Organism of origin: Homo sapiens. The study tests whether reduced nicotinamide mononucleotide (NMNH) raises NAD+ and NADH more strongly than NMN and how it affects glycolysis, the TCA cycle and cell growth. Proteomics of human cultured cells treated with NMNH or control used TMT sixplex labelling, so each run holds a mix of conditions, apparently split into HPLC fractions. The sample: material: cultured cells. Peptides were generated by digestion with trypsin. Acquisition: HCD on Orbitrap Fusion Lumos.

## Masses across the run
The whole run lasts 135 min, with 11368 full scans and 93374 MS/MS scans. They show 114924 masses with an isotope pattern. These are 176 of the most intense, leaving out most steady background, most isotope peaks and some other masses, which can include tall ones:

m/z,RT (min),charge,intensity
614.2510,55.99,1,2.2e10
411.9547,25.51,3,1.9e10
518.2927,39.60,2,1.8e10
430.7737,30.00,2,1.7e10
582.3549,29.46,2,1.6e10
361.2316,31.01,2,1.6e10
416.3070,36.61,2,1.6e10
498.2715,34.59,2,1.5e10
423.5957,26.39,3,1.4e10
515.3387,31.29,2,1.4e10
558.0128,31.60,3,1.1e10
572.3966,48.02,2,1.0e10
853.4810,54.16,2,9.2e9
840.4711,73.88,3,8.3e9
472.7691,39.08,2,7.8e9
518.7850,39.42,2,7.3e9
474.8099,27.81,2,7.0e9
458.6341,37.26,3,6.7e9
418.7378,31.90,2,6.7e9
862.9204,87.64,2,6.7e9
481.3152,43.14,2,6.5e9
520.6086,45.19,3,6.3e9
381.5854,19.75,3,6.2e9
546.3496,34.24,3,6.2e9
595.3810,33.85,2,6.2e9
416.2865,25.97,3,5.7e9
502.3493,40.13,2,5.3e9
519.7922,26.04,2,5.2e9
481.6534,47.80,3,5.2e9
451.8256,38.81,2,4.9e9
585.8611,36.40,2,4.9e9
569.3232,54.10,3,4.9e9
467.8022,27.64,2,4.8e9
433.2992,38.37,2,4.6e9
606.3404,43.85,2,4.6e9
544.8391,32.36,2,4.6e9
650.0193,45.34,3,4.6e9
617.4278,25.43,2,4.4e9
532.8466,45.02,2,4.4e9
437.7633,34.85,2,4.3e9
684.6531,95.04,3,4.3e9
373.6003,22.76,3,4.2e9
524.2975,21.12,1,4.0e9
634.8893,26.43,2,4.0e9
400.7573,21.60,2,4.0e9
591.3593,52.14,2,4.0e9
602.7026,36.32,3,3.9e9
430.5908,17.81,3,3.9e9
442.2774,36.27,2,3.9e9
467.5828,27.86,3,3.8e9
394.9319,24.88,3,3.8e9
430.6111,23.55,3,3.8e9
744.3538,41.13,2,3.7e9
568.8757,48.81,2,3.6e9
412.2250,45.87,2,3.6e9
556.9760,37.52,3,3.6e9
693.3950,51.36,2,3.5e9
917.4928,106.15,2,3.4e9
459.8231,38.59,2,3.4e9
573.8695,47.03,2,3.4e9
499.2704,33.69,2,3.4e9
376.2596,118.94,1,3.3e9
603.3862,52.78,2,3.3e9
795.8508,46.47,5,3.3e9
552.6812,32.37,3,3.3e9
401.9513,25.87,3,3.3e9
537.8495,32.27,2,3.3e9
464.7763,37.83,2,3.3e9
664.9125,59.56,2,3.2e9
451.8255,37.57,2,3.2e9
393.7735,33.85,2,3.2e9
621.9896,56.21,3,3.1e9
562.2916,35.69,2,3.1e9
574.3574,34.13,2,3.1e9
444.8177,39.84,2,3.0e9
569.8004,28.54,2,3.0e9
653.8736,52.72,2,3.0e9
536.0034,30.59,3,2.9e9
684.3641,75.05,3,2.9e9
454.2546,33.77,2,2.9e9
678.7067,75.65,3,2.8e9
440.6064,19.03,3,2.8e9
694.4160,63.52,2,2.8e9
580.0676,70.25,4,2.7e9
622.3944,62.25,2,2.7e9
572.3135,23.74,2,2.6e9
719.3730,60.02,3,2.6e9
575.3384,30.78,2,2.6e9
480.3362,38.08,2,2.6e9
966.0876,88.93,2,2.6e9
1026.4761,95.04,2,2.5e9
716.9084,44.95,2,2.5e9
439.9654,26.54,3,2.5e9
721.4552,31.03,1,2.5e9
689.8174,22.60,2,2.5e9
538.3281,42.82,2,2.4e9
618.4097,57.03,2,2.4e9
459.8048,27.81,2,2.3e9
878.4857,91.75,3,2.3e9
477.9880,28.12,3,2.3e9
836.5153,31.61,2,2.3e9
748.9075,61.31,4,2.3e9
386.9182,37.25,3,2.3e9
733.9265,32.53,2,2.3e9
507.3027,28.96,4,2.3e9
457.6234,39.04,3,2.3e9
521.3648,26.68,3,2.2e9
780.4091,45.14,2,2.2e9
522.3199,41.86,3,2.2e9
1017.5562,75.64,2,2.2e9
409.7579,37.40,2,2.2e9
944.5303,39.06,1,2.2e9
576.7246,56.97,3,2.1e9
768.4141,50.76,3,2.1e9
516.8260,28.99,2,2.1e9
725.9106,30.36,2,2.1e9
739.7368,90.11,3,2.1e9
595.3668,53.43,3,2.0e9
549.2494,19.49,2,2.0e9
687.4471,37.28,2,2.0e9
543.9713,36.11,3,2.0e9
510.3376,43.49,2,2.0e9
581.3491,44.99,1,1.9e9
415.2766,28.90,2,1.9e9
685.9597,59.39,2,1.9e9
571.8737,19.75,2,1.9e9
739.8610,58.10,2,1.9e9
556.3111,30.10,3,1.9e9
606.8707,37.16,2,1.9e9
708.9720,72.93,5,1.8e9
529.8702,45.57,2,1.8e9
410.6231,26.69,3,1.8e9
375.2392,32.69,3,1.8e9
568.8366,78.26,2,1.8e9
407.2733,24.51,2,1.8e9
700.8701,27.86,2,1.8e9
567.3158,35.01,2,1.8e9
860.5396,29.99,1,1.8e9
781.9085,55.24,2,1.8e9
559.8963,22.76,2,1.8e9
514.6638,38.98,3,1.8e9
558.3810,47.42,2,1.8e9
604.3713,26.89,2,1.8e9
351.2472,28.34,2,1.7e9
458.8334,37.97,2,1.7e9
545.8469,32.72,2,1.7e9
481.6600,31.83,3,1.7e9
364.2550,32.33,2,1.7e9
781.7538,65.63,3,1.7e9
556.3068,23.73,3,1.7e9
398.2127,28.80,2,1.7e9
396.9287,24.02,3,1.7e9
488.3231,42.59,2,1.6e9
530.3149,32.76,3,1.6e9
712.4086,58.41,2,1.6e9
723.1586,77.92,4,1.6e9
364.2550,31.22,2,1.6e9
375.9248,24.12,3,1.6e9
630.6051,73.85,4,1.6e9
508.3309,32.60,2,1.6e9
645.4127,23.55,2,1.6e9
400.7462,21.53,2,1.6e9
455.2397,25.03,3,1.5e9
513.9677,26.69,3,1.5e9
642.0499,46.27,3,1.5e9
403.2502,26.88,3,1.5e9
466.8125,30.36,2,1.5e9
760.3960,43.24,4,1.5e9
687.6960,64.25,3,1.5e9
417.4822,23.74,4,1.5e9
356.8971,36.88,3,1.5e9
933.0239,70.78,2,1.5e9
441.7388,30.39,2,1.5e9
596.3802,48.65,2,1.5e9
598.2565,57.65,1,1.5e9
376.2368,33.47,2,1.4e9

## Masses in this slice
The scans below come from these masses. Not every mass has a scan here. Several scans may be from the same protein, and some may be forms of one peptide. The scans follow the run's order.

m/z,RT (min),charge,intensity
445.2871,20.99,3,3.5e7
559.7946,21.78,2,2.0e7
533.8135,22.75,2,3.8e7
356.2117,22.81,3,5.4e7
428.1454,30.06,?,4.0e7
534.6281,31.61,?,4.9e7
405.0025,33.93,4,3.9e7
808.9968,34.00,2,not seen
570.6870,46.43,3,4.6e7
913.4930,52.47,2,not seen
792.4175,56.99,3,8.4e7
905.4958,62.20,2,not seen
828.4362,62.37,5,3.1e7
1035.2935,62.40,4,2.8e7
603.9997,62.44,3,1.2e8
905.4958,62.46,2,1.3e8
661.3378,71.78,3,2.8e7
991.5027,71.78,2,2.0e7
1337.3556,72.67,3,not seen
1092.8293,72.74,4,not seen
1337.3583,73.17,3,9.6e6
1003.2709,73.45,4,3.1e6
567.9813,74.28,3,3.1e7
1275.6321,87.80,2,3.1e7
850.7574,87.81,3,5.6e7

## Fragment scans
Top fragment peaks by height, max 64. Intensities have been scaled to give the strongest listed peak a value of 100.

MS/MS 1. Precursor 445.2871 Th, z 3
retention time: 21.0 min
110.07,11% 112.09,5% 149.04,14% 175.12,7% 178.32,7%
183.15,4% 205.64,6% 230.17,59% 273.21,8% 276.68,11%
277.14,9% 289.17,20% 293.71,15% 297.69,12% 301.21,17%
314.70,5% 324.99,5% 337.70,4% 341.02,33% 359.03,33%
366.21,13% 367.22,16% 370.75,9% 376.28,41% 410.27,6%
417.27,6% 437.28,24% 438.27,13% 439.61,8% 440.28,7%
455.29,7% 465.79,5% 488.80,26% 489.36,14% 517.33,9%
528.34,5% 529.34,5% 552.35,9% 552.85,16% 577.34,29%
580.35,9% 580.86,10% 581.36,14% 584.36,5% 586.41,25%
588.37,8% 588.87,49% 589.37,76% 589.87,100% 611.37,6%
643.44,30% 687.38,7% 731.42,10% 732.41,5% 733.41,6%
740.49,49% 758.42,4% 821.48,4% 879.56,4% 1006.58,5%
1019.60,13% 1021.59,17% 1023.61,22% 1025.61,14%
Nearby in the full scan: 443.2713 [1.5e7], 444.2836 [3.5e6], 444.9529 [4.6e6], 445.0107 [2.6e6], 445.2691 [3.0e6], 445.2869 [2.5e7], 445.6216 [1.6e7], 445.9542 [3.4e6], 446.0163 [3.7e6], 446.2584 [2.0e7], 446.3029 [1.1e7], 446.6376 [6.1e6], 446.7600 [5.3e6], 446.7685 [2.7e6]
Ion assignments: 230.17 (cleaved tag), 740.49 (y5+), 376.28 (y1+), 643.44 (y4+), 577.34 (b3-NH3+), 586.41 (y3+), 289.17 (b3-NH3++), 301.21 (b1+), 293.71 (y3++), 489.36 (y2+), 438.27 (b2+), 366.21 (b5-NH3++), 297.69 (b3++), 110.07 (H immonium), 731.42 (b5-NH3+), 370.75 (y5++), 517.33 (y7++), 273.21 (a1+), 439.61 (precursor-NH3+++), 440.28 (y6-NH3++), 410.27 (a2+), 112.09 (R-NH3 immonium), 879.56 (y6-NH3+), 337.70 (b4-NH3++)
Interpretation: [+229.1629]-AHRPGPLK[+229.1629] (99%)
Source protein: Pre-rRNA-processing protein TSR1 homolog (TSR1, Q2NL82)

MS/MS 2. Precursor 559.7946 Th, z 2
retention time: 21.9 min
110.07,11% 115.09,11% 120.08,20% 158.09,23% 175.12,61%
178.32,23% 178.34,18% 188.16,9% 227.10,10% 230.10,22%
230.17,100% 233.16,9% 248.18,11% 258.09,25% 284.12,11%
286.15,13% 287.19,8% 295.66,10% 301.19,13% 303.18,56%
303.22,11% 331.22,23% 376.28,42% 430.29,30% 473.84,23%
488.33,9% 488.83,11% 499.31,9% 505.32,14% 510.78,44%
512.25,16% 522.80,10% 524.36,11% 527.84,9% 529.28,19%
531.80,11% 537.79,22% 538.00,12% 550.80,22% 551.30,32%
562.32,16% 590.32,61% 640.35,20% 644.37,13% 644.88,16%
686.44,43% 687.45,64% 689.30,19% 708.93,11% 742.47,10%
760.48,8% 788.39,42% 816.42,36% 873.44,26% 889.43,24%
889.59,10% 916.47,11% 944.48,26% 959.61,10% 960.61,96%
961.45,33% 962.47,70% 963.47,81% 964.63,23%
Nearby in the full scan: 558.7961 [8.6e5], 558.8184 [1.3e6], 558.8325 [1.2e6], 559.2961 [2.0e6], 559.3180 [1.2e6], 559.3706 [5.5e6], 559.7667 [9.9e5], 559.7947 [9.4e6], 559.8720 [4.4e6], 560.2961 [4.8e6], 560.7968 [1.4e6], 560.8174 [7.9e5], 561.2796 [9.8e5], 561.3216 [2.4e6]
Ion assignments: 230.17 (cleaved tag), 175.12 (y1+), 590.32 (b3+), 303.18 (y3+), 816.42 (b5+), 430.29 (b2+), 873.44 (b6+), 944.48 (b7+), 331.22 (b1+), 158.09 (y1-NH3+), 550.80 (precursor-H2O++), 529.28 (y5+), 689.30 (y6+), 512.25 (y5-NH3+), 562.32 (a3+), 286.15 (y3-NH3+), 284.12 (PEG internal), 303.22 (a1+)
Interpretation: [+229.1629]-TVC[+57.0215]PEGAR (99%)
Source protein: Epidermal growth factor receptor kinase substrate 8 (EPS8, Q12929)

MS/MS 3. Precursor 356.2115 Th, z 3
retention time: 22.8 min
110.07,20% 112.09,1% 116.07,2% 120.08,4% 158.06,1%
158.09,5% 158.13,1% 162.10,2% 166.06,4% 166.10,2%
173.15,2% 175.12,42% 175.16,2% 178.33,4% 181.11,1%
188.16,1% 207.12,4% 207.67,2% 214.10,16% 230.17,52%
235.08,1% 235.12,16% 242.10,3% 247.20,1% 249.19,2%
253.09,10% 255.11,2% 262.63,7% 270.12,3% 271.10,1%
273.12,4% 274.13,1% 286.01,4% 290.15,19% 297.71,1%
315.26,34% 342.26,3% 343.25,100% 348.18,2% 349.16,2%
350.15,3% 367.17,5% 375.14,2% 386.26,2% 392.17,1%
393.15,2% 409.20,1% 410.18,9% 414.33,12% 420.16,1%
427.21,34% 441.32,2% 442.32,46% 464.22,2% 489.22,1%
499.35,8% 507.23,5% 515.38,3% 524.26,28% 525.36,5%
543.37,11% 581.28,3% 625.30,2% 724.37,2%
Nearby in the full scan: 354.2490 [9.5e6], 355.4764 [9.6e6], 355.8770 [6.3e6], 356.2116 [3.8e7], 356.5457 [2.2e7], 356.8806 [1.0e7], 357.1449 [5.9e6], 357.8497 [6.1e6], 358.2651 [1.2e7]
Ion assignments: 343.25 (b1+), 230.17 (cleaved tag), 442.32 (b2+), 175.12 (y1+), 427.21 (y3+), 315.26 (a1+), 524.26 (y4+), 110.07 (H immonium), 290.15 (y2+), 235.12 (PH internal), 214.10 (y3++), 414.33 (a2+), 543.37 (b3+), 253.09 (HD internal), 410.18 (y3-NH3+), 262.63 (y4++), 525.36 (b3-H2O+), 158.09 (y1-NH3+), 507.23 (y4-NH3+), 273.12 (y2-NH3+), 207.12 (PH-CO internal), 515.38 (a3+), 350.15 (PHD internal), 625.30 (y5+), 724.37 (y6+), 112.09 (R-NH3 immonium), 409.20 (y3-H2O+)
Interpretation: [+229.1629]-LVTPHDR (99%)
Source protein: SHC-transforming protein 1 (SHC1, P29353)

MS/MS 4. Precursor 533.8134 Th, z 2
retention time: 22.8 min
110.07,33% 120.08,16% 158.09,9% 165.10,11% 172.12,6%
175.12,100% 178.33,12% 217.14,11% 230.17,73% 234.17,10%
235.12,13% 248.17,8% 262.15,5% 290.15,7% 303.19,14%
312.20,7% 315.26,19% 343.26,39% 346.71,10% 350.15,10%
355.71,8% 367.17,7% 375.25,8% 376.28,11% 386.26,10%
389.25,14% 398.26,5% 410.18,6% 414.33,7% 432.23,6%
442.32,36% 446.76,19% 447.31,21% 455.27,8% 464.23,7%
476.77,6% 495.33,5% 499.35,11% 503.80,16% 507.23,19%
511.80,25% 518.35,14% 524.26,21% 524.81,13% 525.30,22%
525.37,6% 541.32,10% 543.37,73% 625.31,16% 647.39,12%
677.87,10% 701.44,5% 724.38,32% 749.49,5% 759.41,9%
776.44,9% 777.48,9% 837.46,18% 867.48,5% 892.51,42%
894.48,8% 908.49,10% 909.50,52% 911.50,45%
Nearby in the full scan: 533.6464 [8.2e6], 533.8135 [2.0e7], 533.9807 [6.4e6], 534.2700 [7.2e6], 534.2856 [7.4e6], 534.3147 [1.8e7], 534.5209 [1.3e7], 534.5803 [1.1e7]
The same neutral mass as scan 3, at another charge and at about the same time. The peaks in common include that scan's b1+, b2+, b3+, y1+, y2+, y4+, y5+ and y6+.
Ion assignments: 175.12 (y1+), 230.17 (cleaved tag), 543.37 (b3+), 892.51 (b6+), 343.26 (b1+), 442.32 (b2+), 110.07 (H immonium), 724.38 (y6+), 525.30 (precursor-NH3++), 524.26 (y4+), 507.23 (y4-NH3+), 315.26 (a1+), 446.76 (b6++), 625.31 (y5+), 389.25 (b5++), 235.12 (PH internal), 524.81 (precursor-H2O++), 350.15 (PHD internal), 777.48 (b5+), 158.09 (y1-NH3+), 290.15 (y2+), 414.33 (a2+), 410.18 (y3-NH3+), 749.49 (a5+)
Interpretation: [+229.1629]-LVTPHDR (90%)
Source protein: SHC-transforming protein 1 (SHC1, P29353)

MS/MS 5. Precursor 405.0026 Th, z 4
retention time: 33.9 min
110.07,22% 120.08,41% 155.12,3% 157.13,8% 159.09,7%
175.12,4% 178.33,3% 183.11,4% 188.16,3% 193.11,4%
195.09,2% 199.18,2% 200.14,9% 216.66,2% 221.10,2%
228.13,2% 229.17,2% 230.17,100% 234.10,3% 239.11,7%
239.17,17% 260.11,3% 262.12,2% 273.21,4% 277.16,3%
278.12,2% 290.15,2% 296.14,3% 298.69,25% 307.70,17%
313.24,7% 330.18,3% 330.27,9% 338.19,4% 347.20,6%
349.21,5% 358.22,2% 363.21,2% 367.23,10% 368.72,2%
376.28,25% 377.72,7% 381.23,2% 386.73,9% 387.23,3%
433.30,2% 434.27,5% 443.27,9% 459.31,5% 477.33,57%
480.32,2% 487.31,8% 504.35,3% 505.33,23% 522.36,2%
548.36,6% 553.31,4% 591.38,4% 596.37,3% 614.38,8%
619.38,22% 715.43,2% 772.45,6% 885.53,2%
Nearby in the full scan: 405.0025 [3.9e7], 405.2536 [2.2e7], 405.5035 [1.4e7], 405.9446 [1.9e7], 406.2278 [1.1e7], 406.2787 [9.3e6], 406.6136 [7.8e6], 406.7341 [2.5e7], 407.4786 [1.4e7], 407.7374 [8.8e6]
Ion assignments: 230.17 (cleaved tag), 477.33 (y2+), 120.08 (F immonium), 298.69 (y3-H2O++), 376.28 (y1+), 505.33 (b2+), 619.38 (b3+), 110.07 (H immonium), 307.70 (y3++), 330.27 (a1+), 386.73 (y5++), 200.14 (NI-CO internal), 443.27 (y6++), 614.38 (y3+), 239.11 (TH internal), 377.72 (y5-H2O++), 772.45 (y5+), 434.27 (y6-H2O++), 349.21 (y4-H2O++), 459.31 (y2-H2O+), 591.38 (a3+), 296.14 (GTH internal), 596.37 (y3-H2O+), 358.22 (y4++), 885.53 (y6+), 715.43 (y4+), 228.13 (NI internal), 262.12 (FN internal), 278.12 (GTH-H2O internal), 221.10 (TH-H2O internal)
Interpretation: K[+229.1629]FNILGTHTK[+229.1629] (80%) or [+229.1629]-KFNILGTHTK[+229.1629] (15%)
The doubt is over which residue is modified.
Source protein: Signal transducer and activator of transcription 1-alpha/beta (STAT1, P42224)

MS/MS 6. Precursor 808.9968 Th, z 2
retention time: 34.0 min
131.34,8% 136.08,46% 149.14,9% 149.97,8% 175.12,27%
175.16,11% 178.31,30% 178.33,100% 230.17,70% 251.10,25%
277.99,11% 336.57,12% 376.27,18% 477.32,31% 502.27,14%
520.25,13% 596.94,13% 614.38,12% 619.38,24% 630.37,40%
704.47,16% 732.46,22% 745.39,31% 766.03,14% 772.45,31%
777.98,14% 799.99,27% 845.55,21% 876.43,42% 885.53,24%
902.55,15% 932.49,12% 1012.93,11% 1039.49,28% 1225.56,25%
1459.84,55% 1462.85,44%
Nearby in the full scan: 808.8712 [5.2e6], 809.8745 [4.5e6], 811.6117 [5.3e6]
Ion assignments: 230.17 (cleaved tag), 630.37 (y9++), 772.45 (y5+), 477.32 (y2+), 799.99 (precursor-H2O++), 619.38 (b3+), 885.53 (y6+), 732.46 (b4+), 845.55 (b5+), 376.27 (y1+), 704.47 (a4+), 902.55 (b6+), 614.38 (y3+)
Interpretation: K[+229.1629]FNILGTHTK[+229.1629] (75%) or [+229.1629]-KFNILGTHTK[+229.1629] (20%)
The doubt is over which residue is modified.
Source protein: Signal transducer and activator of transcription 1-alpha/beta (STAT1, P42224)

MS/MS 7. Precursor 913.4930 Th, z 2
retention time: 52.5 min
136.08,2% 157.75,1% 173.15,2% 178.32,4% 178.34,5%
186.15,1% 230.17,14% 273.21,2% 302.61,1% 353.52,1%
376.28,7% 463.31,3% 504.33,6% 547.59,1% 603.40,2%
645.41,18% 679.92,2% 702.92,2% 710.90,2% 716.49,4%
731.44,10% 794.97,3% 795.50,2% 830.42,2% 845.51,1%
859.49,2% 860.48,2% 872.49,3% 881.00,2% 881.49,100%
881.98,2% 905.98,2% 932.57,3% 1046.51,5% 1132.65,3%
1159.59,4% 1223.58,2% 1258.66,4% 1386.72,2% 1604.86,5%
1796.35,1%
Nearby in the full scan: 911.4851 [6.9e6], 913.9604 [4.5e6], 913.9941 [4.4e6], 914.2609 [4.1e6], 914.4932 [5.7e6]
Ion assignments: 881.49 (precursor-CH4SO++), 645.41 (y7++), 230.17 (cleaved tag), 376.28 (y1+), 504.33 (y2+), 1046.51 (b7-CH4SO+), 1258.66 (b9-CH4SO+), 1159.59 (b8-CH4SO+), 716.49 (y4+), 932.57 (y6+), 1386.72 (b10-CH4SO+), 603.40 (y3+), 830.42 (b5-CH4SO+), 702.92 (y8++), 1223.58 (b8+)
Interpretation: [+42.0106]-M[+15.9949]TMDK[+229.1629]SELVQK[+229.1629] (70%) or [+42.0106]-MTM[+15.9949]DK[+229.1629]SELVQK[+229.1629] (30%)
The doubt is over which residue is modified.
Source protein: 14-3-3 protein beta/alpha (YWHAB, P31946)

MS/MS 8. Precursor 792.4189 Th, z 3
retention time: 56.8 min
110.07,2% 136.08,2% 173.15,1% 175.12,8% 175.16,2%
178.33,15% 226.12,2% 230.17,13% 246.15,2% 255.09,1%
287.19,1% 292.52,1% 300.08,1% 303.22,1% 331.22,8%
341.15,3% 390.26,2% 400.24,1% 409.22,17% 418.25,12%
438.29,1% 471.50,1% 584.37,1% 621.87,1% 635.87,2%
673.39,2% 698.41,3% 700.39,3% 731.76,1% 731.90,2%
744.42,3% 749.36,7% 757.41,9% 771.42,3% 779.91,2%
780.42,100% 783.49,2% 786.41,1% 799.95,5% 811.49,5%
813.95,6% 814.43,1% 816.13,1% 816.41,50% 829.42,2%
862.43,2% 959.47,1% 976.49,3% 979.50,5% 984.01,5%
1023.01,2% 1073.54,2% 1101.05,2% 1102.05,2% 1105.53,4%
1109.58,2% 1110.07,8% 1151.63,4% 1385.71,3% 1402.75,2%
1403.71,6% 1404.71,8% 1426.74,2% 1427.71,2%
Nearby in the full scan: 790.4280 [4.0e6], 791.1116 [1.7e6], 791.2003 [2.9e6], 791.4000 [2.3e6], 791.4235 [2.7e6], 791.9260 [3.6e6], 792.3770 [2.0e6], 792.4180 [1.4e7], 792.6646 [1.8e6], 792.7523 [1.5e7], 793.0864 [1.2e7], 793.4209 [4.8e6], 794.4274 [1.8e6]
Ion assignments: 780.42 (y11++), 816.41 (b5+), 409.22 (y3+), 230.17 (cleaved tag), 418.25 (b2+), 757.41 (b9++), 331.22 (b1+), 175.12 (y1+), 749.36 (y6+), 813.95 (b10++), 984.01 (b13++), 979.50 (y14++), 1105.53 (y9+), 341.15 (PQD internal), 976.49 (y8+), 771.42 (y11-H2O++), 698.41 (PK[+229.1629]EN internal), 700.39 (b8++), 731.90 (y10++), 1023.01 (y15++), 390.26 (a2+), 635.87 (b7++), 862.43 (y7+), 136.08 (Y immonium), 1101.05 (b15++), 226.12 (PQ internal), 829.42 (y12-NH3++), 246.15 (y2+), 303.22 (a1+), 400.24 (b2-H2O+), 786.41 (precursor-H2O+++), 959.47 (y8-NH3+)
Interpretation: [+229.1629]-TSPWDPK[+229.1629]ENLPQDYAR (99%)
Source protein: Pre-rRNA-processing protein TSR1 homolog (TSR1, Q2NL82)

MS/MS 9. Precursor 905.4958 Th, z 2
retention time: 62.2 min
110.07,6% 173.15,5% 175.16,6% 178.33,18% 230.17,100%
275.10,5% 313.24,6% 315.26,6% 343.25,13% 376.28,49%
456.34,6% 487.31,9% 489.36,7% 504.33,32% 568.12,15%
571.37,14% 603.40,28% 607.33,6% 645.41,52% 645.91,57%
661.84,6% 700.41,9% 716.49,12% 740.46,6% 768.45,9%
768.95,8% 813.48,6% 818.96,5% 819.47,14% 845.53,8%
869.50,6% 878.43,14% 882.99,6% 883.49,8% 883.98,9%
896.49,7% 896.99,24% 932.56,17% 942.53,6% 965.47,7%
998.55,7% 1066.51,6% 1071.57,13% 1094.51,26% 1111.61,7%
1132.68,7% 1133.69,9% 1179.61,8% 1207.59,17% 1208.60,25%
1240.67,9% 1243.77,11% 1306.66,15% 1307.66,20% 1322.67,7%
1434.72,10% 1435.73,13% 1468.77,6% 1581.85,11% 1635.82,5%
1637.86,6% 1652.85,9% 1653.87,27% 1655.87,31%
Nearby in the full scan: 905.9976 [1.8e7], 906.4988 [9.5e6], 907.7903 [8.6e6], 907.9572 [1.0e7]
Ion assignments: 230.17 (cleaved tag), 645.91 (y7++ isotope), 645.41 (y7++), 376.28 (y1+), 504.33 (y2+), 603.40 (y3+), 1094.51 (b7+), 896.99 (precursor-NH3++), 1307.66 (b9+ isotope), 932.56 (y6+), 1207.59 (b8+), 1306.66 (b9+), 878.43 (b5+), 1435.73 (b10+ isotope), 716.49 (y4+), 1434.72 (b10+), 768.45 (y9++), 487.31 (y2-NH3+), 845.53 (y5+), 965.47 (b6+), 896.49 (precursor-H2O++), 1066.51 (a7+), 818.96 (y10++), 275.10 (b2+)
Interpretation: [+42.0106]-MTMDK[+229.1629]SELVQK[+229.1629] (99%)
Source protein: 14-3-3 protein beta/alpha (YWHAB, P31946)
Likely also present: [+229.1629]-ILDEIEEHNIK[+229.1629] (2+, m/z 906.02): 456.34 (b2+), 489.36 (y2+), 571.37 (b3+), 700.41 (b4+), 740.46 (y4+), 942.53 (b6+), 998.55 (y6+), 1240.67 (y8+), 1322.67 (b9+)

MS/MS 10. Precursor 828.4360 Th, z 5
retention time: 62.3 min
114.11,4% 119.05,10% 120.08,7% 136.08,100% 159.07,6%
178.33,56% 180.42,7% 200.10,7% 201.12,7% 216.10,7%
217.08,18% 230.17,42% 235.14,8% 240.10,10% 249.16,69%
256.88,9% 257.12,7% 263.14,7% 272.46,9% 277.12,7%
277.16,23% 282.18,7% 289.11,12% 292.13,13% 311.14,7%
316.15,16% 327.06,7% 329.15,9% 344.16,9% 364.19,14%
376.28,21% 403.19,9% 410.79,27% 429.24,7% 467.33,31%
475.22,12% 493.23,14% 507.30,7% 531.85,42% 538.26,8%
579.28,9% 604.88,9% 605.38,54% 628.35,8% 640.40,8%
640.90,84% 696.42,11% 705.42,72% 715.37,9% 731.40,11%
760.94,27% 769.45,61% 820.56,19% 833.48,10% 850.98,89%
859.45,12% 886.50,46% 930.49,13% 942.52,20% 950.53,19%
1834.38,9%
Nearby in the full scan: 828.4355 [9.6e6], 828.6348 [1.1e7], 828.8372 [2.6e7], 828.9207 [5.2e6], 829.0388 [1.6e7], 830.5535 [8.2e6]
Ion assignments: 136.08 (Y immonium), 850.98 (y10++), 640.90 (y7++), 705.42 (y8++), 249.16 (a2+), 769.45 (y9++), 605.38 (y6++), 886.50 (y11++), 230.17 (cleaved tag), 531.85 (y5++), 467.33 (y4++), 760.94 (y9-NH3++), 410.79 (y3++), 277.16 (b2+), 376.28 (y1+), 950.53 (y12++), 820.56 (y3+), 217.08 (SE internal), 316.15 (SEV internal), 493.23 (b4+), 364.19 (b3+), 292.13 (YQ internal), 289.11 (SNS internal), 475.22 (b4-H2O+), 696.42 (y8-H2O++), 329.15 (QEA internal), 201.12 (LS internal), 216.10 (SQ internal), 311.14 (QEA-H2O internal), 120.08 (F immonium), 200.10 (QA internal)
Interpretation: YLSEVASGDNK[+229.1629]QTTVSNSQQAYQEAFEISK[+229.1629]K[+229.1629] (90%)
Source protein: 14-3-3 protein beta/alpha (YWHAB, P31946)

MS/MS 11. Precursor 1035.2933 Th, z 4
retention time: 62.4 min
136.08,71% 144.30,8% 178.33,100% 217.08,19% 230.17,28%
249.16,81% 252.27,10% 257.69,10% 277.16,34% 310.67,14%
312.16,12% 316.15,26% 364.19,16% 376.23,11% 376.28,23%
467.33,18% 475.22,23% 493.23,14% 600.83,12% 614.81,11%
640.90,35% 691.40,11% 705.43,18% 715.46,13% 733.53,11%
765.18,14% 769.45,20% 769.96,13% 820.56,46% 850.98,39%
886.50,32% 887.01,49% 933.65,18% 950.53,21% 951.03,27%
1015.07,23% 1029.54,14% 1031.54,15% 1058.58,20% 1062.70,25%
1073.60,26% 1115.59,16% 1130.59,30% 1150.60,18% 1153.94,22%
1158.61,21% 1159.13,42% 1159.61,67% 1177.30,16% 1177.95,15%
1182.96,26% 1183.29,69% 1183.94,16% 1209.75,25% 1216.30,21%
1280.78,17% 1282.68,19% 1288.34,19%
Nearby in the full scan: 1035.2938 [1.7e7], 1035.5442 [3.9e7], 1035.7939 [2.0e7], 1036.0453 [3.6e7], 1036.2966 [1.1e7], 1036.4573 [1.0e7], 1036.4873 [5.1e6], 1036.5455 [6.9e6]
Same neutral mass as scan 10, at another charge and at about the same time. The peaks in common include scan 10's y3+, y4++, y7++, y8++, y9++, y10++, y11++ and y12++.
Ion assignments: 249.16 (a2+), 136.08 (Y immonium), 1183.29 (y26+++ isotope), 887.01 (y11++ isotope), 820.56 (y3+), 850.98 (y10++), 640.90 (y7++), 277.16 (b2+), 886.50 (y11++), 230.17 (cleaved tag), 951.03 (y12++ isotope), 316.15 (SEV internal), 1182.96 (y26+++), 1062.70 (y5+), 1209.75 (y6+), 475.22 (b4-H2O+), 376.28 (y1+), 950.53 (y12++), 1158.61 (y16++), 769.45 (y9++), 217.08 (SE internal), 933.65 (y4+), 705.43 (y8++), 467.33 (y4++), 1280.78 (y7+), 364.19 (b3+), 493.23 (b4+), 733.53 (y2+)
Interpretation: YLSEVASGDNK[+229.1629]QTTVSNSQQAYQEAFEISK[+229.1629]K[+229.1629] (99%)
Source protein: 14-3-3 protein beta/alpha (YWHAB, P31946)

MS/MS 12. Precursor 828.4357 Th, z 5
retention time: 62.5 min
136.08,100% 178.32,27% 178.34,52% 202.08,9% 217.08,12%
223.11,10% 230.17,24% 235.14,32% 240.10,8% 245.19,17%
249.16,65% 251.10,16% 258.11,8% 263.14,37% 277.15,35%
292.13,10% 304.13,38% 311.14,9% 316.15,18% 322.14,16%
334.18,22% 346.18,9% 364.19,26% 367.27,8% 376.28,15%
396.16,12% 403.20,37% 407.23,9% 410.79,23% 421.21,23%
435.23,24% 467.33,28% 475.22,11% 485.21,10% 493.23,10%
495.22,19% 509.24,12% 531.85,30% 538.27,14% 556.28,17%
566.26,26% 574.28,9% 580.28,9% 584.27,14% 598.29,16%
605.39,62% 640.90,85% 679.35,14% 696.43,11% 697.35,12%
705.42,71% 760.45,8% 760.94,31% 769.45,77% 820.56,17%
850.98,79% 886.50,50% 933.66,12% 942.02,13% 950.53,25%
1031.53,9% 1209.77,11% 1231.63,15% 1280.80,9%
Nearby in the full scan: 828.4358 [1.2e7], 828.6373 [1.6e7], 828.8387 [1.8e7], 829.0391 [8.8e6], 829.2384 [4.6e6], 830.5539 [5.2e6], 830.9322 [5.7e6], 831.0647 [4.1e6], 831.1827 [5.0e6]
Same precursor as scan 10 and at about the same time. Shared peaks include scan 10's y5++, y6++, y7++, y8++, y9++, y10++, y11++ and y12++.
Ion assignments: 136.08 (Y immonium), 640.90 (y7++), 850.98 (y10++), 769.45 (y9++), 705.42 (y8++), 249.16 (a2+), 605.39 (y6++), 886.50 (y11++), 277.15 (b2+), 760.94 (y9-NH3++), 531.85 (y5++), 467.33 (y4++), 364.19 (b3+), 950.53 (y12++), 230.17 (cleaved tag), 410.79 (y3++), 316.15 (SEV internal), 245.19 (y2+++), 820.56 (y3+), 376.28 (y1+), 942.02 (y12-NH3++), 217.08 (SE internal), 1209.77 (y6+), 696.43 (y8-H2O++), 475.22 (b4-H2O+), 292.13 (YQ internal), 493.23 (b4+), 346.18 (b3-H2O+), 202.08 (SN internal), 1280.80 (y7+), 258.11 (QE internal), 240.10 (QE-H2O internal), 367.27 (y2++), 760.45 (y9-H2O++)
Interpretation: YLSEVASGDNK[+229.1629]QTTVSNSQQAYQEAFEISK[+229.1629]K[+229.1629] (99%)
Source protein: 14-3-3 protein beta/alpha (YWHAB, P31946)

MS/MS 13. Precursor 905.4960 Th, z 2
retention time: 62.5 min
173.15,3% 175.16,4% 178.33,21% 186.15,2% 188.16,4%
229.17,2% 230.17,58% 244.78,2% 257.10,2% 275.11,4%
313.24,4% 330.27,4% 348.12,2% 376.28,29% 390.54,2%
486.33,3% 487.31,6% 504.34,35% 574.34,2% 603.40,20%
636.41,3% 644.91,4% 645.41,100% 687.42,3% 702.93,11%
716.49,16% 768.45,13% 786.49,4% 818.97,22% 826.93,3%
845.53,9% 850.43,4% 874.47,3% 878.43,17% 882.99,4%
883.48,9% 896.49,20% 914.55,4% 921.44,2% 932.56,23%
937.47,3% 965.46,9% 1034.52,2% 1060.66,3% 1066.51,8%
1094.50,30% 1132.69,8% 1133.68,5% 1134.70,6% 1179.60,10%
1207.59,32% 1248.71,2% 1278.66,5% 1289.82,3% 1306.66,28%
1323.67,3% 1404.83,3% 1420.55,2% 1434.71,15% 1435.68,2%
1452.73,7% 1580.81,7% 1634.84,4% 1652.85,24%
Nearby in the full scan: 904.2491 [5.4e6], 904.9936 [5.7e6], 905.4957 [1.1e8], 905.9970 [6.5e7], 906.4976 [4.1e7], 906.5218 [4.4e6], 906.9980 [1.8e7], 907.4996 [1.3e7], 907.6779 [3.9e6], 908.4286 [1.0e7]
Same precursor as scan 9 and at about the same time. Shared peaks include that scan's y2+, y3+, y4+, y5+, y6+, y7++, y9++ and y10++.
Ion assignments: 645.41 (y7++), 230.17 (cleaved tag), 504.34 (y2+), 1207.59 (b8+), 1094.50 (b7+), 376.28 (y1+), 1306.66 (b9+), 932.56 (y6+), 818.97 (y10++), 896.49 (precursor-H2O++), 603.40 (y3+), 878.43 (b5+), 716.49 (y4+), 1434.71 (b10+), 768.45 (y9++), 702.93 (y8++), 1179.60 (a8+), 965.46 (b6+), 845.53 (y5+), 1066.51 (a7+), 487.31 (y2-NH3+), 1278.66 (a9+), 275.11 (b2+), 850.43 (a5+), 914.55 (y6-H2O+), 1289.82 (y7+), 937.47 (a6+), 1404.83 (y8+), 636.41 (y7-H2O++), 486.33 (y2-H2O+), 257.10 (b2-H2O+), 348.12 (TMD internal), 574.34 (K[+229.1629]SE internal)
Interpretation: [+42.0106]-MTMDK[+229.1629]SELVQK[+229.1629] (99%)
Source protein: 14-3-3 protein beta/alpha (YWHAB, P31946)

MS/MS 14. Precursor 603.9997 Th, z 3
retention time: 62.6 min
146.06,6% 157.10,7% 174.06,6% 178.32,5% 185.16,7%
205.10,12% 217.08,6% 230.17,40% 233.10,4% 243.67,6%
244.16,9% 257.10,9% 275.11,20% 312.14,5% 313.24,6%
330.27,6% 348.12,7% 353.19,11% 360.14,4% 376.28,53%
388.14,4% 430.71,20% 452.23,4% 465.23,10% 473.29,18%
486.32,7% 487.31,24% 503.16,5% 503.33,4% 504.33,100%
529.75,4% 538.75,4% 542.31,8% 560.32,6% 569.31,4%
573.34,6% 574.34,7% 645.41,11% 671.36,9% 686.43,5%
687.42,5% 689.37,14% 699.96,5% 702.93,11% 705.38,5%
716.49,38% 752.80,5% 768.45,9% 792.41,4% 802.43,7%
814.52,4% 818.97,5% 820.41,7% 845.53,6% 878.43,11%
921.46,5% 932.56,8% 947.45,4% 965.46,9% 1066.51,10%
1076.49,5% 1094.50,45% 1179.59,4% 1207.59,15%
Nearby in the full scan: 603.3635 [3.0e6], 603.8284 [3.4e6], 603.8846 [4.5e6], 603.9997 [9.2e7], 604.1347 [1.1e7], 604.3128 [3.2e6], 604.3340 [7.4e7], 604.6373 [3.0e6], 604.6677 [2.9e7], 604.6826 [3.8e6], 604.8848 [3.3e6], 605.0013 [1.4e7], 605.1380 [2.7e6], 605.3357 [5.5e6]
The same neutral mass as scan 13, in a different charge state and at about the same time. Recurring here: scan 13's y2+, y4+, y5+, y6+, y7++, y8++, y9++ and y10++.
Ion assignments: 504.33 (y2+), 376.28 (y1+), 1094.50 (b7+), 230.17 (cleaved tag), 716.49 (y4+), 487.31 (y2-NH3+), 430.71 (b5-H2O++), 275.11 (b2+), 473.29 (DK[+229.1629] internal), 1207.59 (b8+), 689.37 (DK[+229.1629]SE internal), 205.10 (TM-CO internal), 878.43 (b5+), 645.41 (y7++), 702.93 (y8++), 1066.51 (a7+), 965.46 (b6+), 244.16 (y2-NH3++), 768.45 (y9++), 257.10 (b2-H2O+), 932.56 (y6+), 542.31 (DK[+229.1629]S-H2O internal), 574.34 (K[+229.1629]SE internal), 486.32 (y2-H2O+), 348.12 (TMD internal), 845.53 (y5+), 217.08 (SE internal), 560.32 (DK[+229.1629]S internal), 146.06 (a1+), 174.06 (b1+), 687.42 (K[+229.1629]SEL internal), 818.97 (y10++), 705.38 (TMDK[+229.1629] internal), 1076.49 (b7-H2O+), 503.16 (b4-H2O+), 1179.59 (a8+), 233.10 (TM internal), 947.45 (b6-H2O+), 388.14 (b3-H2O+), 538.75 (b7-H2O++)
Interpretation: [+42.0106]-MTMDK[+229.1629]SELVQK[+229.1629] (99%)
Source protein: 14-3-3 protein beta/alpha (YWHAB, P31946)

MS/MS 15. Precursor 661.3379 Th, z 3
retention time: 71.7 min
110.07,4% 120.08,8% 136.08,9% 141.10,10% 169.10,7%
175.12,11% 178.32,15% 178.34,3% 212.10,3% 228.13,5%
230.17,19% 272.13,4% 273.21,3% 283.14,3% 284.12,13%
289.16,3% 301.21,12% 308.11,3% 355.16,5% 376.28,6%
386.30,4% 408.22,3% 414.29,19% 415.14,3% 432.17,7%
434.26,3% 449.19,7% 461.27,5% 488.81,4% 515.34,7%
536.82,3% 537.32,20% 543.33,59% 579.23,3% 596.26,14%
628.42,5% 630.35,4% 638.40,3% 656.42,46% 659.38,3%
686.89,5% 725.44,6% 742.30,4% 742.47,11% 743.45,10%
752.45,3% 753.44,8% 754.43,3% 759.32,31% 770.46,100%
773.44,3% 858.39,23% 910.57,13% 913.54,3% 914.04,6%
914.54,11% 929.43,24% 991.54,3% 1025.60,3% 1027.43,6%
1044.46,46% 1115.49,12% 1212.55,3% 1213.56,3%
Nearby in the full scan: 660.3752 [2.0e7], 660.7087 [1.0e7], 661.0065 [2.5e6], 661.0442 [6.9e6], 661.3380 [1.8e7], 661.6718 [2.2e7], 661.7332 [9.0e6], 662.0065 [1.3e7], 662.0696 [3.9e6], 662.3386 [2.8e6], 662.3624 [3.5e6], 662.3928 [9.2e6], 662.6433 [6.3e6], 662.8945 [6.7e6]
Ion assignments: 770.46 (b5+), 543.33 (b3+), 1044.46 (y8+), 656.42 (b4+), 759.32 (y5+), 929.43 (y7+), 858.39 (y6+), 414.29 (b2+), 230.17 (cleaved tag), 596.26 (y4+), 284.12 (PAN[+0.9840] internal), 301.21 (b1+), 1115.49 (y9+), 742.47 (a5+), 175.12 (y1+), 141.10 (PA-CO internal), 136.08 (Y immonium), 120.08 (F immonium), 753.44 (b5-NH3+), 449.19 (y3+), 515.34 (a3+), 432.17 (y3-NH3+), 169.10 (PA internal), 1027.43 (y8-NH3+), 355.16 (PAN[+0.9840]A internal), 228.13 (LN internal), 628.42 (a4+), 272.13 (y2-NH3+), 386.30 (a2+), 742.30 (y5-NH3+), 752.45 (b5-H2O+), 1212.55 (y10+), 579.23 (y4-NH3+), 289.16 (y2+), 283.14 (NPA internal), 638.40 (b4-H2O+), 308.11 (FC[+57.0215] internal), 212.10 (NP internal), 273.21 (a1+)
Interpretation: [+229.1629]-AIELNPAN[+0.9840]AVYFC[+57.0215]NR (99%)
Source protein: Small glutamine-rich tetratricopeptide repeat-containing protein alpha (SGTA, O43765)

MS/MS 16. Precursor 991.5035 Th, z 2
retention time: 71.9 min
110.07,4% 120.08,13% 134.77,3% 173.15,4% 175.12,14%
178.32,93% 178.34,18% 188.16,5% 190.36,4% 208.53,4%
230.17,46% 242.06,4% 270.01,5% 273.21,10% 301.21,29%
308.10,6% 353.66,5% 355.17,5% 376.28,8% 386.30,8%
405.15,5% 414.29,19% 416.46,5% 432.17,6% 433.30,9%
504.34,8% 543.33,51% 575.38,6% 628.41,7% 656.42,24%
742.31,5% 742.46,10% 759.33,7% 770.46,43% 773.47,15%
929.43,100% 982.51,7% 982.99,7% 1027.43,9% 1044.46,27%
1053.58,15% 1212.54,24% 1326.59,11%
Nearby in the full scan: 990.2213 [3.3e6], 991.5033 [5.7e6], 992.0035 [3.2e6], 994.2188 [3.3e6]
Same neutral mass as scan 15, in a different charge state and at about the same time. Recurring here: that scan's b3+, b4+, b5+, y1+, y5+, y7+, y8+ and y10+.
Ion assignments: 929.43 (y7+), 543.33 (b3+), 230.17 (cleaved tag), 770.46 (b5+), 301.21 (b1+), 1044.46 (y8+), 1212.54 (y10+), 656.42 (b4+), 414.29 (b2+), 1053.58 (b8+), 175.12 (y1+), 120.08 (F immonium), 1326.59 (y11+), 273.21 (a1+), 742.46 (a5+), 1027.43 (y8-NH3+), 386.30 (a2+), 982.99 (precursor-NH3++), 759.33 (y5+), 308.10 (FC[+57.0215] internal)
Interpretation: [+229.1629]-AIELNPAN[+0.9840]AVYFC[+57.0215]NR (99%)
Source protein: Small glutamine-rich tetratricopeptide repeat-containing protein alpha (SGTA, O43765)

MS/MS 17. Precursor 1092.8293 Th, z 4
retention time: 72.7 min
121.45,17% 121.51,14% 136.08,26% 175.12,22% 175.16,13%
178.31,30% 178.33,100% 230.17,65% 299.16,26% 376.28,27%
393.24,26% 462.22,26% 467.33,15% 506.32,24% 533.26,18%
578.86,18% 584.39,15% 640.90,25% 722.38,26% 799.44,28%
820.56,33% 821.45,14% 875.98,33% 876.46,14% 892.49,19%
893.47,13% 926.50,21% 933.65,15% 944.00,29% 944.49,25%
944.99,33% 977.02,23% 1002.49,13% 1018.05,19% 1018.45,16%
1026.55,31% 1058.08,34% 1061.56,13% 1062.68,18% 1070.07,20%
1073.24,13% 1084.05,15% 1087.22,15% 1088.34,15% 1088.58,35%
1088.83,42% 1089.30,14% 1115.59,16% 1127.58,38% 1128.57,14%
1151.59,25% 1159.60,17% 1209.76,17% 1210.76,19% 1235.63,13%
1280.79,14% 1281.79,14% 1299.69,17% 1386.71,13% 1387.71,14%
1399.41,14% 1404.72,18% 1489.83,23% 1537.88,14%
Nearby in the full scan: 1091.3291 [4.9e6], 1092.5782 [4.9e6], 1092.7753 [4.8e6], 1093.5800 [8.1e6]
Relative to scan 11, the neutral mass is about 230.14 Da heavier. The peaks in common include that scan's y1+, y3+, y4+, y4++, y5+, y6+, y7+ and y7++.
Ion assignments: 230.17 (cleaved tag), 1088.83 (precursor-NH3++++ isotope), 1127.58 (b17++), 1088.58 (precursor-NH3++++), 1058.08 (y14++), 820.56 (y3+), 875.98 (b12++), 1026.55 (b15++), 376.28 (y1+), 722.38 (b4+), 136.08 (Y immonium), 393.24 (b1+), 1151.59 (b9+), 640.90 (y7++), 506.32 (b2+), 977.02 (b14++), 926.50 (b13++), 1070.07 (b16++), 1018.05 (b15-NH3++), 1210.76 (y6+ isotope), 892.49 (b6+), 1062.68 (y5+), 1159.60 (y25+++), 1209.76 (y6+), 1115.59 (y15++), 467.33 (y4++), 1088.34 (precursor-H2O++++), 933.65 (y4+), 1281.79 (y7+ isotope), 821.45 (b5+), 1280.79 (y7+), 1537.88 (y9+), 1061.56 (b16-NH3++), 1073.24 (y22+++)
Interpretation: [+229.1629]-YLSEVASGDNK[+229.1629]QTTVSN[+0.9840]SQQAYQEAFEISK[+229.1629]K[+229.1629] (95%)
Source protein: 14-3-3 protein beta/alpha (YWHAB, P31946)

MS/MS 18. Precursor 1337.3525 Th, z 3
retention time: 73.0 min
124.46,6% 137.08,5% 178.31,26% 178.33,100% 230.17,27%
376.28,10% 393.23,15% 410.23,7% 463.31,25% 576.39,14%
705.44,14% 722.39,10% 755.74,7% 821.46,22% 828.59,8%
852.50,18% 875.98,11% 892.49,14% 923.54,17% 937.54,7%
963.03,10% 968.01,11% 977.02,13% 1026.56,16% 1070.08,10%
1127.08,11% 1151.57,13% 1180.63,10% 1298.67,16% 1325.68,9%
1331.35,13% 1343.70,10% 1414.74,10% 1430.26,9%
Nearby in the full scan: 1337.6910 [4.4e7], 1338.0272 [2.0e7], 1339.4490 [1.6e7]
Against scan 17, the neutral mass is about 358.25 Da lighter. The peaks in common include that scan's b5+, b6+, b9+, b12++, b14++, b15++, b16++ and y1+.
Ion assignments: 230.17 (cleaved tag), 463.31 (y2+), 821.46 (b5+), 852.50 (y5+), 923.54 (y6+), 1026.56 (b15++), 1298.67 (b20++), 393.23 (b1+), 892.49 (b6+), 705.44 (y4+), 576.39 (y3+), 1331.35 (precursor-H2O+++), 977.02 (b14++), 1151.57 (b9+), 1127.08 (b17++), 875.98 (b12++), 968.01 (b14-H2O++), 722.39 (b4+), 376.28 (y1+), 1070.08 (b16++), 1343.70 (y9+), 1414.74 (y10+), 1180.63 (y8+), 1430.26 (y21++), 1325.68 (y9-H2O+)
Interpretation: [+229.1629]-YLSEVASGDNK[+229.1629]QTTVSNSQQAYQEAFEISK[+229.1629] (99%)
Source protein: 14-3-3 protein beta/alpha (YWHAB, P31946)

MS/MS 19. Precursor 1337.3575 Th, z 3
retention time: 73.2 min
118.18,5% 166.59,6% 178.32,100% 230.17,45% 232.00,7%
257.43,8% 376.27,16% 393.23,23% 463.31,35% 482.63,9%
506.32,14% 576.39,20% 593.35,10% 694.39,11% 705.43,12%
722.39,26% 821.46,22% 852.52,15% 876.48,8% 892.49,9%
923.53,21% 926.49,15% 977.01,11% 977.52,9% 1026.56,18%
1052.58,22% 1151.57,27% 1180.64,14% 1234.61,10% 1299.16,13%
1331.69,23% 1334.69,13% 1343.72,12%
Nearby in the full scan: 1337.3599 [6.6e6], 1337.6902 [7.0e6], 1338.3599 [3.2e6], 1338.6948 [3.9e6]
The same precursor as scan 18 and at about the same time. The peaks in common include that scan's b15++, y1+, y2+, y3+, y4+, y6+, y8+ and y9+.
Ion assignments: 230.17 (cleaved tag), 463.31 (y2+), 1151.57 (b9+), 722.39 (b4+), 1331.69 (precursor-NH3+++), 393.23 (b1+), 1052.58 (y7+), 821.46 (b5+), 923.53 (y6+), 576.39 (y3+), 1026.56 (b15++), 376.27 (y1+), 926.49 (b13++), 1180.64 (y8+), 506.32 (b2+), 705.43 (y4+), 1343.72 (y9+), 694.39 (a4+), 977.01 (b14++), 593.35 (b3+), 892.49 (b6+)
Interpretation: [+229.1629]-YLSEVASGDNK[+229.1629]QTTVSNSQQAYQEAFEISK[+229.1629] (99%)
Source protein: 14-3-3 protein beta/alpha (YWHAB, P31946)

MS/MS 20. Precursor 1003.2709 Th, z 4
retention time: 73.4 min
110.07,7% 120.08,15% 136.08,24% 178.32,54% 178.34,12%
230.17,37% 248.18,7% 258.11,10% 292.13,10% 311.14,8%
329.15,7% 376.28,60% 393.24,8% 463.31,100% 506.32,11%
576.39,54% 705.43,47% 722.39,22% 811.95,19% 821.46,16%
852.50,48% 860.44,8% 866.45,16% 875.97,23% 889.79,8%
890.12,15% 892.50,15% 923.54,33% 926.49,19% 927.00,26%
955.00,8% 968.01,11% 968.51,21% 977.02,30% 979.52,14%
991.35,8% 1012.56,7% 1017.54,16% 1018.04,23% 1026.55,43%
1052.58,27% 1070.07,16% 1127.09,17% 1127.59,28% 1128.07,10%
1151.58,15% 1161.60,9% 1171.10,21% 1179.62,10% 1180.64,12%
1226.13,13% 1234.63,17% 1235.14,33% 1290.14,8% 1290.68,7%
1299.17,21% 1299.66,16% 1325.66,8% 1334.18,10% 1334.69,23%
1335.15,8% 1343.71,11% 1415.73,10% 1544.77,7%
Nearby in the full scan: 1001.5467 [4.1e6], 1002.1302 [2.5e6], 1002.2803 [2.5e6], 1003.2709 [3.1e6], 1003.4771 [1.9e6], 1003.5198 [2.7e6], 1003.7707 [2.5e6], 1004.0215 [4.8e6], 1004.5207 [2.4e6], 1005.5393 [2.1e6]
The same neutral mass as scan 19, in a different charge state and at about the same time. Shared peaks include that scan's y1+, y2+, y3+, y4+, y6+, y7+, y8+ and y9+.
Ion assignments: 463.31 (y2+), 376.28 (y1+), 576.39 (y3+), 852.50 (y5+), 705.43 (y4+), 1026.55 (b15++), 230.17 (cleaved tag), 923.54 (y6+), 1235.14 (b19++ isotope), 977.02 (b14++), 1127.59 (b17++ isotope), 1052.58 (y7+), 136.08 (Y immonium), 1018.04 (b15-NH3++), 1334.69 (b21++ isotope), 875.97 (b12++), 722.39 (b4+), 968.51 (b14-NH3++), 926.49 (b13++), 811.95 (b11++), 1234.63 (b19++), 1127.09 (b17++), 1017.54 (b15-H2O++), 1070.07 (b16++), 821.46 (b5+), 1151.58 (b9+), 120.08 (F immonium), 892.50 (b6+), 979.52 (b7+), 1226.13 (b19-NH3++), 1180.64 (y8+), 968.01 (b14-H2O++), 506.32 (b2+), 1343.71 (y9+), 258.11 (QE internal), 1415.73 (b22++), 292.13 (YQ internal), 1334.18 (b21++), 1161.60 (b18-H2O++), 393.24 (b1+), 1325.66 (b21-NH3++)
Interpretation: [+229.1629]-YLSEVASGDNK[+229.1629]QTTVSNSQQAYQEAFEISK[+229.1629] (99%)
Source protein: 14-3-3 protein beta/alpha (YWHAB, P31946)

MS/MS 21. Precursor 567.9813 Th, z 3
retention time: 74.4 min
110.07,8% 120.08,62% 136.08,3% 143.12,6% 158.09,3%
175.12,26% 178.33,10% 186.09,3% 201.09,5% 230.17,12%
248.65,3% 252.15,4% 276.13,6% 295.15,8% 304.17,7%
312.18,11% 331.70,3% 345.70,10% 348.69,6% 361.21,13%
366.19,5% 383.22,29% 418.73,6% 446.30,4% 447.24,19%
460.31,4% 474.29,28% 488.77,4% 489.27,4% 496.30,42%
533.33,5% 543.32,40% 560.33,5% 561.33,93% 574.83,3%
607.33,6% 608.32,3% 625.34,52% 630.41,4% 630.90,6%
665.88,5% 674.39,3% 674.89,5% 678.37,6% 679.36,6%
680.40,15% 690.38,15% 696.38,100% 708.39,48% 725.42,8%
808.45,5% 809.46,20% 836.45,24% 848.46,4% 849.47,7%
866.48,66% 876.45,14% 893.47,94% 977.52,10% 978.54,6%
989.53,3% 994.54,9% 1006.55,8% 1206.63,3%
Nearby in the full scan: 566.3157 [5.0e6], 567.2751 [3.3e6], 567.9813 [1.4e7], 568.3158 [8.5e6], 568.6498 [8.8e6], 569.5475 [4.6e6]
Ion assignments: 696.38 (y6+), 893.47 (b6+), 561.33 (b3+), 866.48 (y8+), 120.08 (F immonium), 625.34 (y5+), 708.39 (b4+), 496.30 (y4+), 543.32 (b3-H2O+), 383.22 (y3+), 474.29 (b2+), 175.12 (y1+), 836.45 (b5+), 809.46 (y7+), 680.40 (a4+), 690.38 (b4-H2O+), 876.45 (b6-NH3+), 361.21 (b1+), 230.17 (cleaved tag), 312.18 (y2+), 977.52 (y9-NH3+), 994.54 (y9+), 295.15 (y2-NH3+), 110.07 (H immonium), 1006.55 (b7+), 304.17 (y5-H2O++), 607.33 (y5-H2O+), 348.69 (y6++), 276.13 (FQ internal), 679.36 (y6-NH3+), 678.37 (y6-H2O+), 533.33 (a3+), 201.09 (AE internal), 366.19 (y3-NH3+), 808.45 (a5+), 488.77 (y9-H2O++), 489.27 (y9-NH3++), 446.30 (a2+), 1206.63 (b9+), 158.09 (y1-NH3+), 989.53 (b7-NH3+), 248.65 (y4++), 186.09 (QG internal)
Interpretation: [+229.1629]-MLSFQGLAELAHR (99%)
Source protein: UDP-N-acetylglucosamine--peptide N-acetylglucosaminyltransferase 110 kDa subunit (OGT, O15294)

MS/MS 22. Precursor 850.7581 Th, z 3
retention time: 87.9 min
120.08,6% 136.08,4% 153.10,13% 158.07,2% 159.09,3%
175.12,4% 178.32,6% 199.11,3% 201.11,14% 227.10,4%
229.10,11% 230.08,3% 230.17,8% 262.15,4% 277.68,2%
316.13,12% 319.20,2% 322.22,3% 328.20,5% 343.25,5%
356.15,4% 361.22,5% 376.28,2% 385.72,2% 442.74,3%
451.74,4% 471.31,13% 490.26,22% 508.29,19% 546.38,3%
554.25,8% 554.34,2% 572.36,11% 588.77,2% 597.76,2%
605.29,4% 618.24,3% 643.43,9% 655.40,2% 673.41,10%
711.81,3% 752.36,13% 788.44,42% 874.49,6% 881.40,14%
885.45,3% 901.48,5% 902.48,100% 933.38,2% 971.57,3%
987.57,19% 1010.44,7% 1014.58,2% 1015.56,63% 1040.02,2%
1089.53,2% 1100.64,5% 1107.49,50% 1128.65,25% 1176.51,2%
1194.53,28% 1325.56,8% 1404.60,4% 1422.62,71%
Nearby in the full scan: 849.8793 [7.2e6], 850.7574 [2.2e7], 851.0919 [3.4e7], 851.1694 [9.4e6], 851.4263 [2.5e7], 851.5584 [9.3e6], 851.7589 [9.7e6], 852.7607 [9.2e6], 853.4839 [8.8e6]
Ion assignments: 902.48 (b6+), 1422.62 (y12+), 1015.56 (b7+), 1107.49 (y9+), 788.44 (b5+), 1194.53 (y10+), 1128.65 (b8+), 490.26 (y4+), 987.57 (a7+), 881.40 (y7+), 201.11 (PM-CO internal), 471.31 (b2+), 752.36 (y6+), 316.13 (PMS internal), 229.10 (PM internal), 572.36 (b3+), 673.41 (b4+), 230.17 (cleaved tag), 554.25 (y9++), 1325.56 (y11+), 1010.44 (y8+), 874.49 (a6+), 120.08 (F immonium), 343.25 (b1+), 361.22 (y3+), 175.12 (y1+), 1404.60 (y12-H2O+), 227.10 (PE internal), 605.29 (y5+), 356.15 (PEE internal), 262.15 (y2+), 711.81 (y12++), 230.08 (DN internal), 199.11 (PE-CO internal), 618.24 (PEEFD internal), 885.45 (b6-NH3+), 597.76 (y10++), 1176.51 (y10-H2O+), 588.77 (y10-H2O++), 655.40 (b4-H2O+), 554.34 (b3-H2O+)
Interpretation: [+229.1629]-LQTTDNLLPMSPEEFDEVSR (99%)
Source protein: Signal transducer and activator of transcription 1-alpha/beta (STAT1, P42224)

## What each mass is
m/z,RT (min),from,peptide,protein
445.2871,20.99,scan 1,[+229.1629]-AHRPGPLK[+229.1629],TSR1
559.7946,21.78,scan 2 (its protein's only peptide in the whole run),[+229.1629]-TVC[+57.0215]PEGAR,EPS8 (rests on one peptide)
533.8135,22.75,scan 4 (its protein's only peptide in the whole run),[+229.1629]-LVTPHDR,SHC1 (rests on one peptide)
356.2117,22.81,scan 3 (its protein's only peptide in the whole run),[+229.1629]-LVTPHDR,SHC1 (rests on one peptide)
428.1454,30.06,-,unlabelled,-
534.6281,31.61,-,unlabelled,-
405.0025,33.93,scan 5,K[+229.1629]FNILGTHTK[+229.1629] (site uncertain),STAT1
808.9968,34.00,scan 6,K[+229.1629]FNILGTHTK[+229.1629] (site uncertain),STAT1
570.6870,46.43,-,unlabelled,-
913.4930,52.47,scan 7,[+42.0106]-M[+15.9949]TMDK[+229.1629]SELVQK[+229.1629] (site uncertain),YWHAB
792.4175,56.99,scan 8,[+229.1629]-TSPWDPK[+229.1629]ENLPQDYAR,TSR1
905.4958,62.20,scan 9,[+42.0106]-MTMDK[+229.1629]SELVQK[+229.1629],YWHAB
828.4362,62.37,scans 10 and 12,YLSEVASGDNK[+229.1629]QTTVSNSQQAYQEAFEISK[+229.1629]K[+229.1629],YWHAB
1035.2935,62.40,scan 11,YLSEVASGDNK[+229.1629]QTTVSNSQQAYQEAFEISK[+229.1629]K[+229.1629],YWHAB
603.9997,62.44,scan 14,[+42.0106]-MTMDK[+229.1629]SELVQK[+229.1629],YWHAB
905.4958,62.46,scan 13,[+42.0106]-MTMDK[+229.1629]SELVQK[+229.1629],YWHAB
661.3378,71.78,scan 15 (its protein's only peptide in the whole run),[+229.1629]-AIELNPAN[+0.9840]AVYFC[+57.0215]NR,SGTA (rests on one peptide)
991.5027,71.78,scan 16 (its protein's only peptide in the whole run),[+229.1629]-AIELNPAN[+0.9840]AVYFC[+57.0215]NR,SGTA (rests on one peptide)
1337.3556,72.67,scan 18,[+229.1629]-YLSEVASGDNK[+229.1629]QTTVSNSQQAYQEAFEISK[+229.1629],YWHAB
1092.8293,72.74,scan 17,[+229.1629]-YLSEVASGDNK[+229.1629]QTTVSN[+0.9840]SQQAYQEAFEISK[+229.1629]K[+229.1629],YWHAB
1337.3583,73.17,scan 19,[+229.1629]-YLSEVASGDNK[+229.1629]QTTVSNSQQAYQEAFEISK[+229.1629],YWHAB
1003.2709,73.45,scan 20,[+229.1629]-YLSEVASGDNK[+229.1629]QTTVSNSQQAYQEAFEISK[+229.1629],YWHAB
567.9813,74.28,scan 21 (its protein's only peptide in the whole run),[+229.1629]-MLSFQGLAELAHR,OGT (rests on one peptide)
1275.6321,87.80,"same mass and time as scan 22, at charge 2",[+229.1629]-LQTTDNLLPMSPEEFDEVSR,STAT1
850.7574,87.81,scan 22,[+229.1629]-LQTTDNLLPMSPEEFDEVSR,STAT1

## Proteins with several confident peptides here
- Scans 1 and 8: 2 peptides of Pre-rRNA-processing protein TSR1 homolog (TSR1, Q2NL82). These scans cover residues 3-10 and 511-526 of its 804 residues.
- Scans 5, 6 and 22: 2 peptides of Signal transducer and activator of transcription 1-alpha/beta (STAT1, P42224). These scans cover residues 379-388 and 717-736 of its 750 residues.
- Scans 7, 9, 10, 11, 12, 13, 14, 17, 18, 19 and 20: 3 peptides of 14-3-3 protein beta/alpha (YWHAB, P31946). These scans cover residues 1-11 and 130-160 of its 246 residues.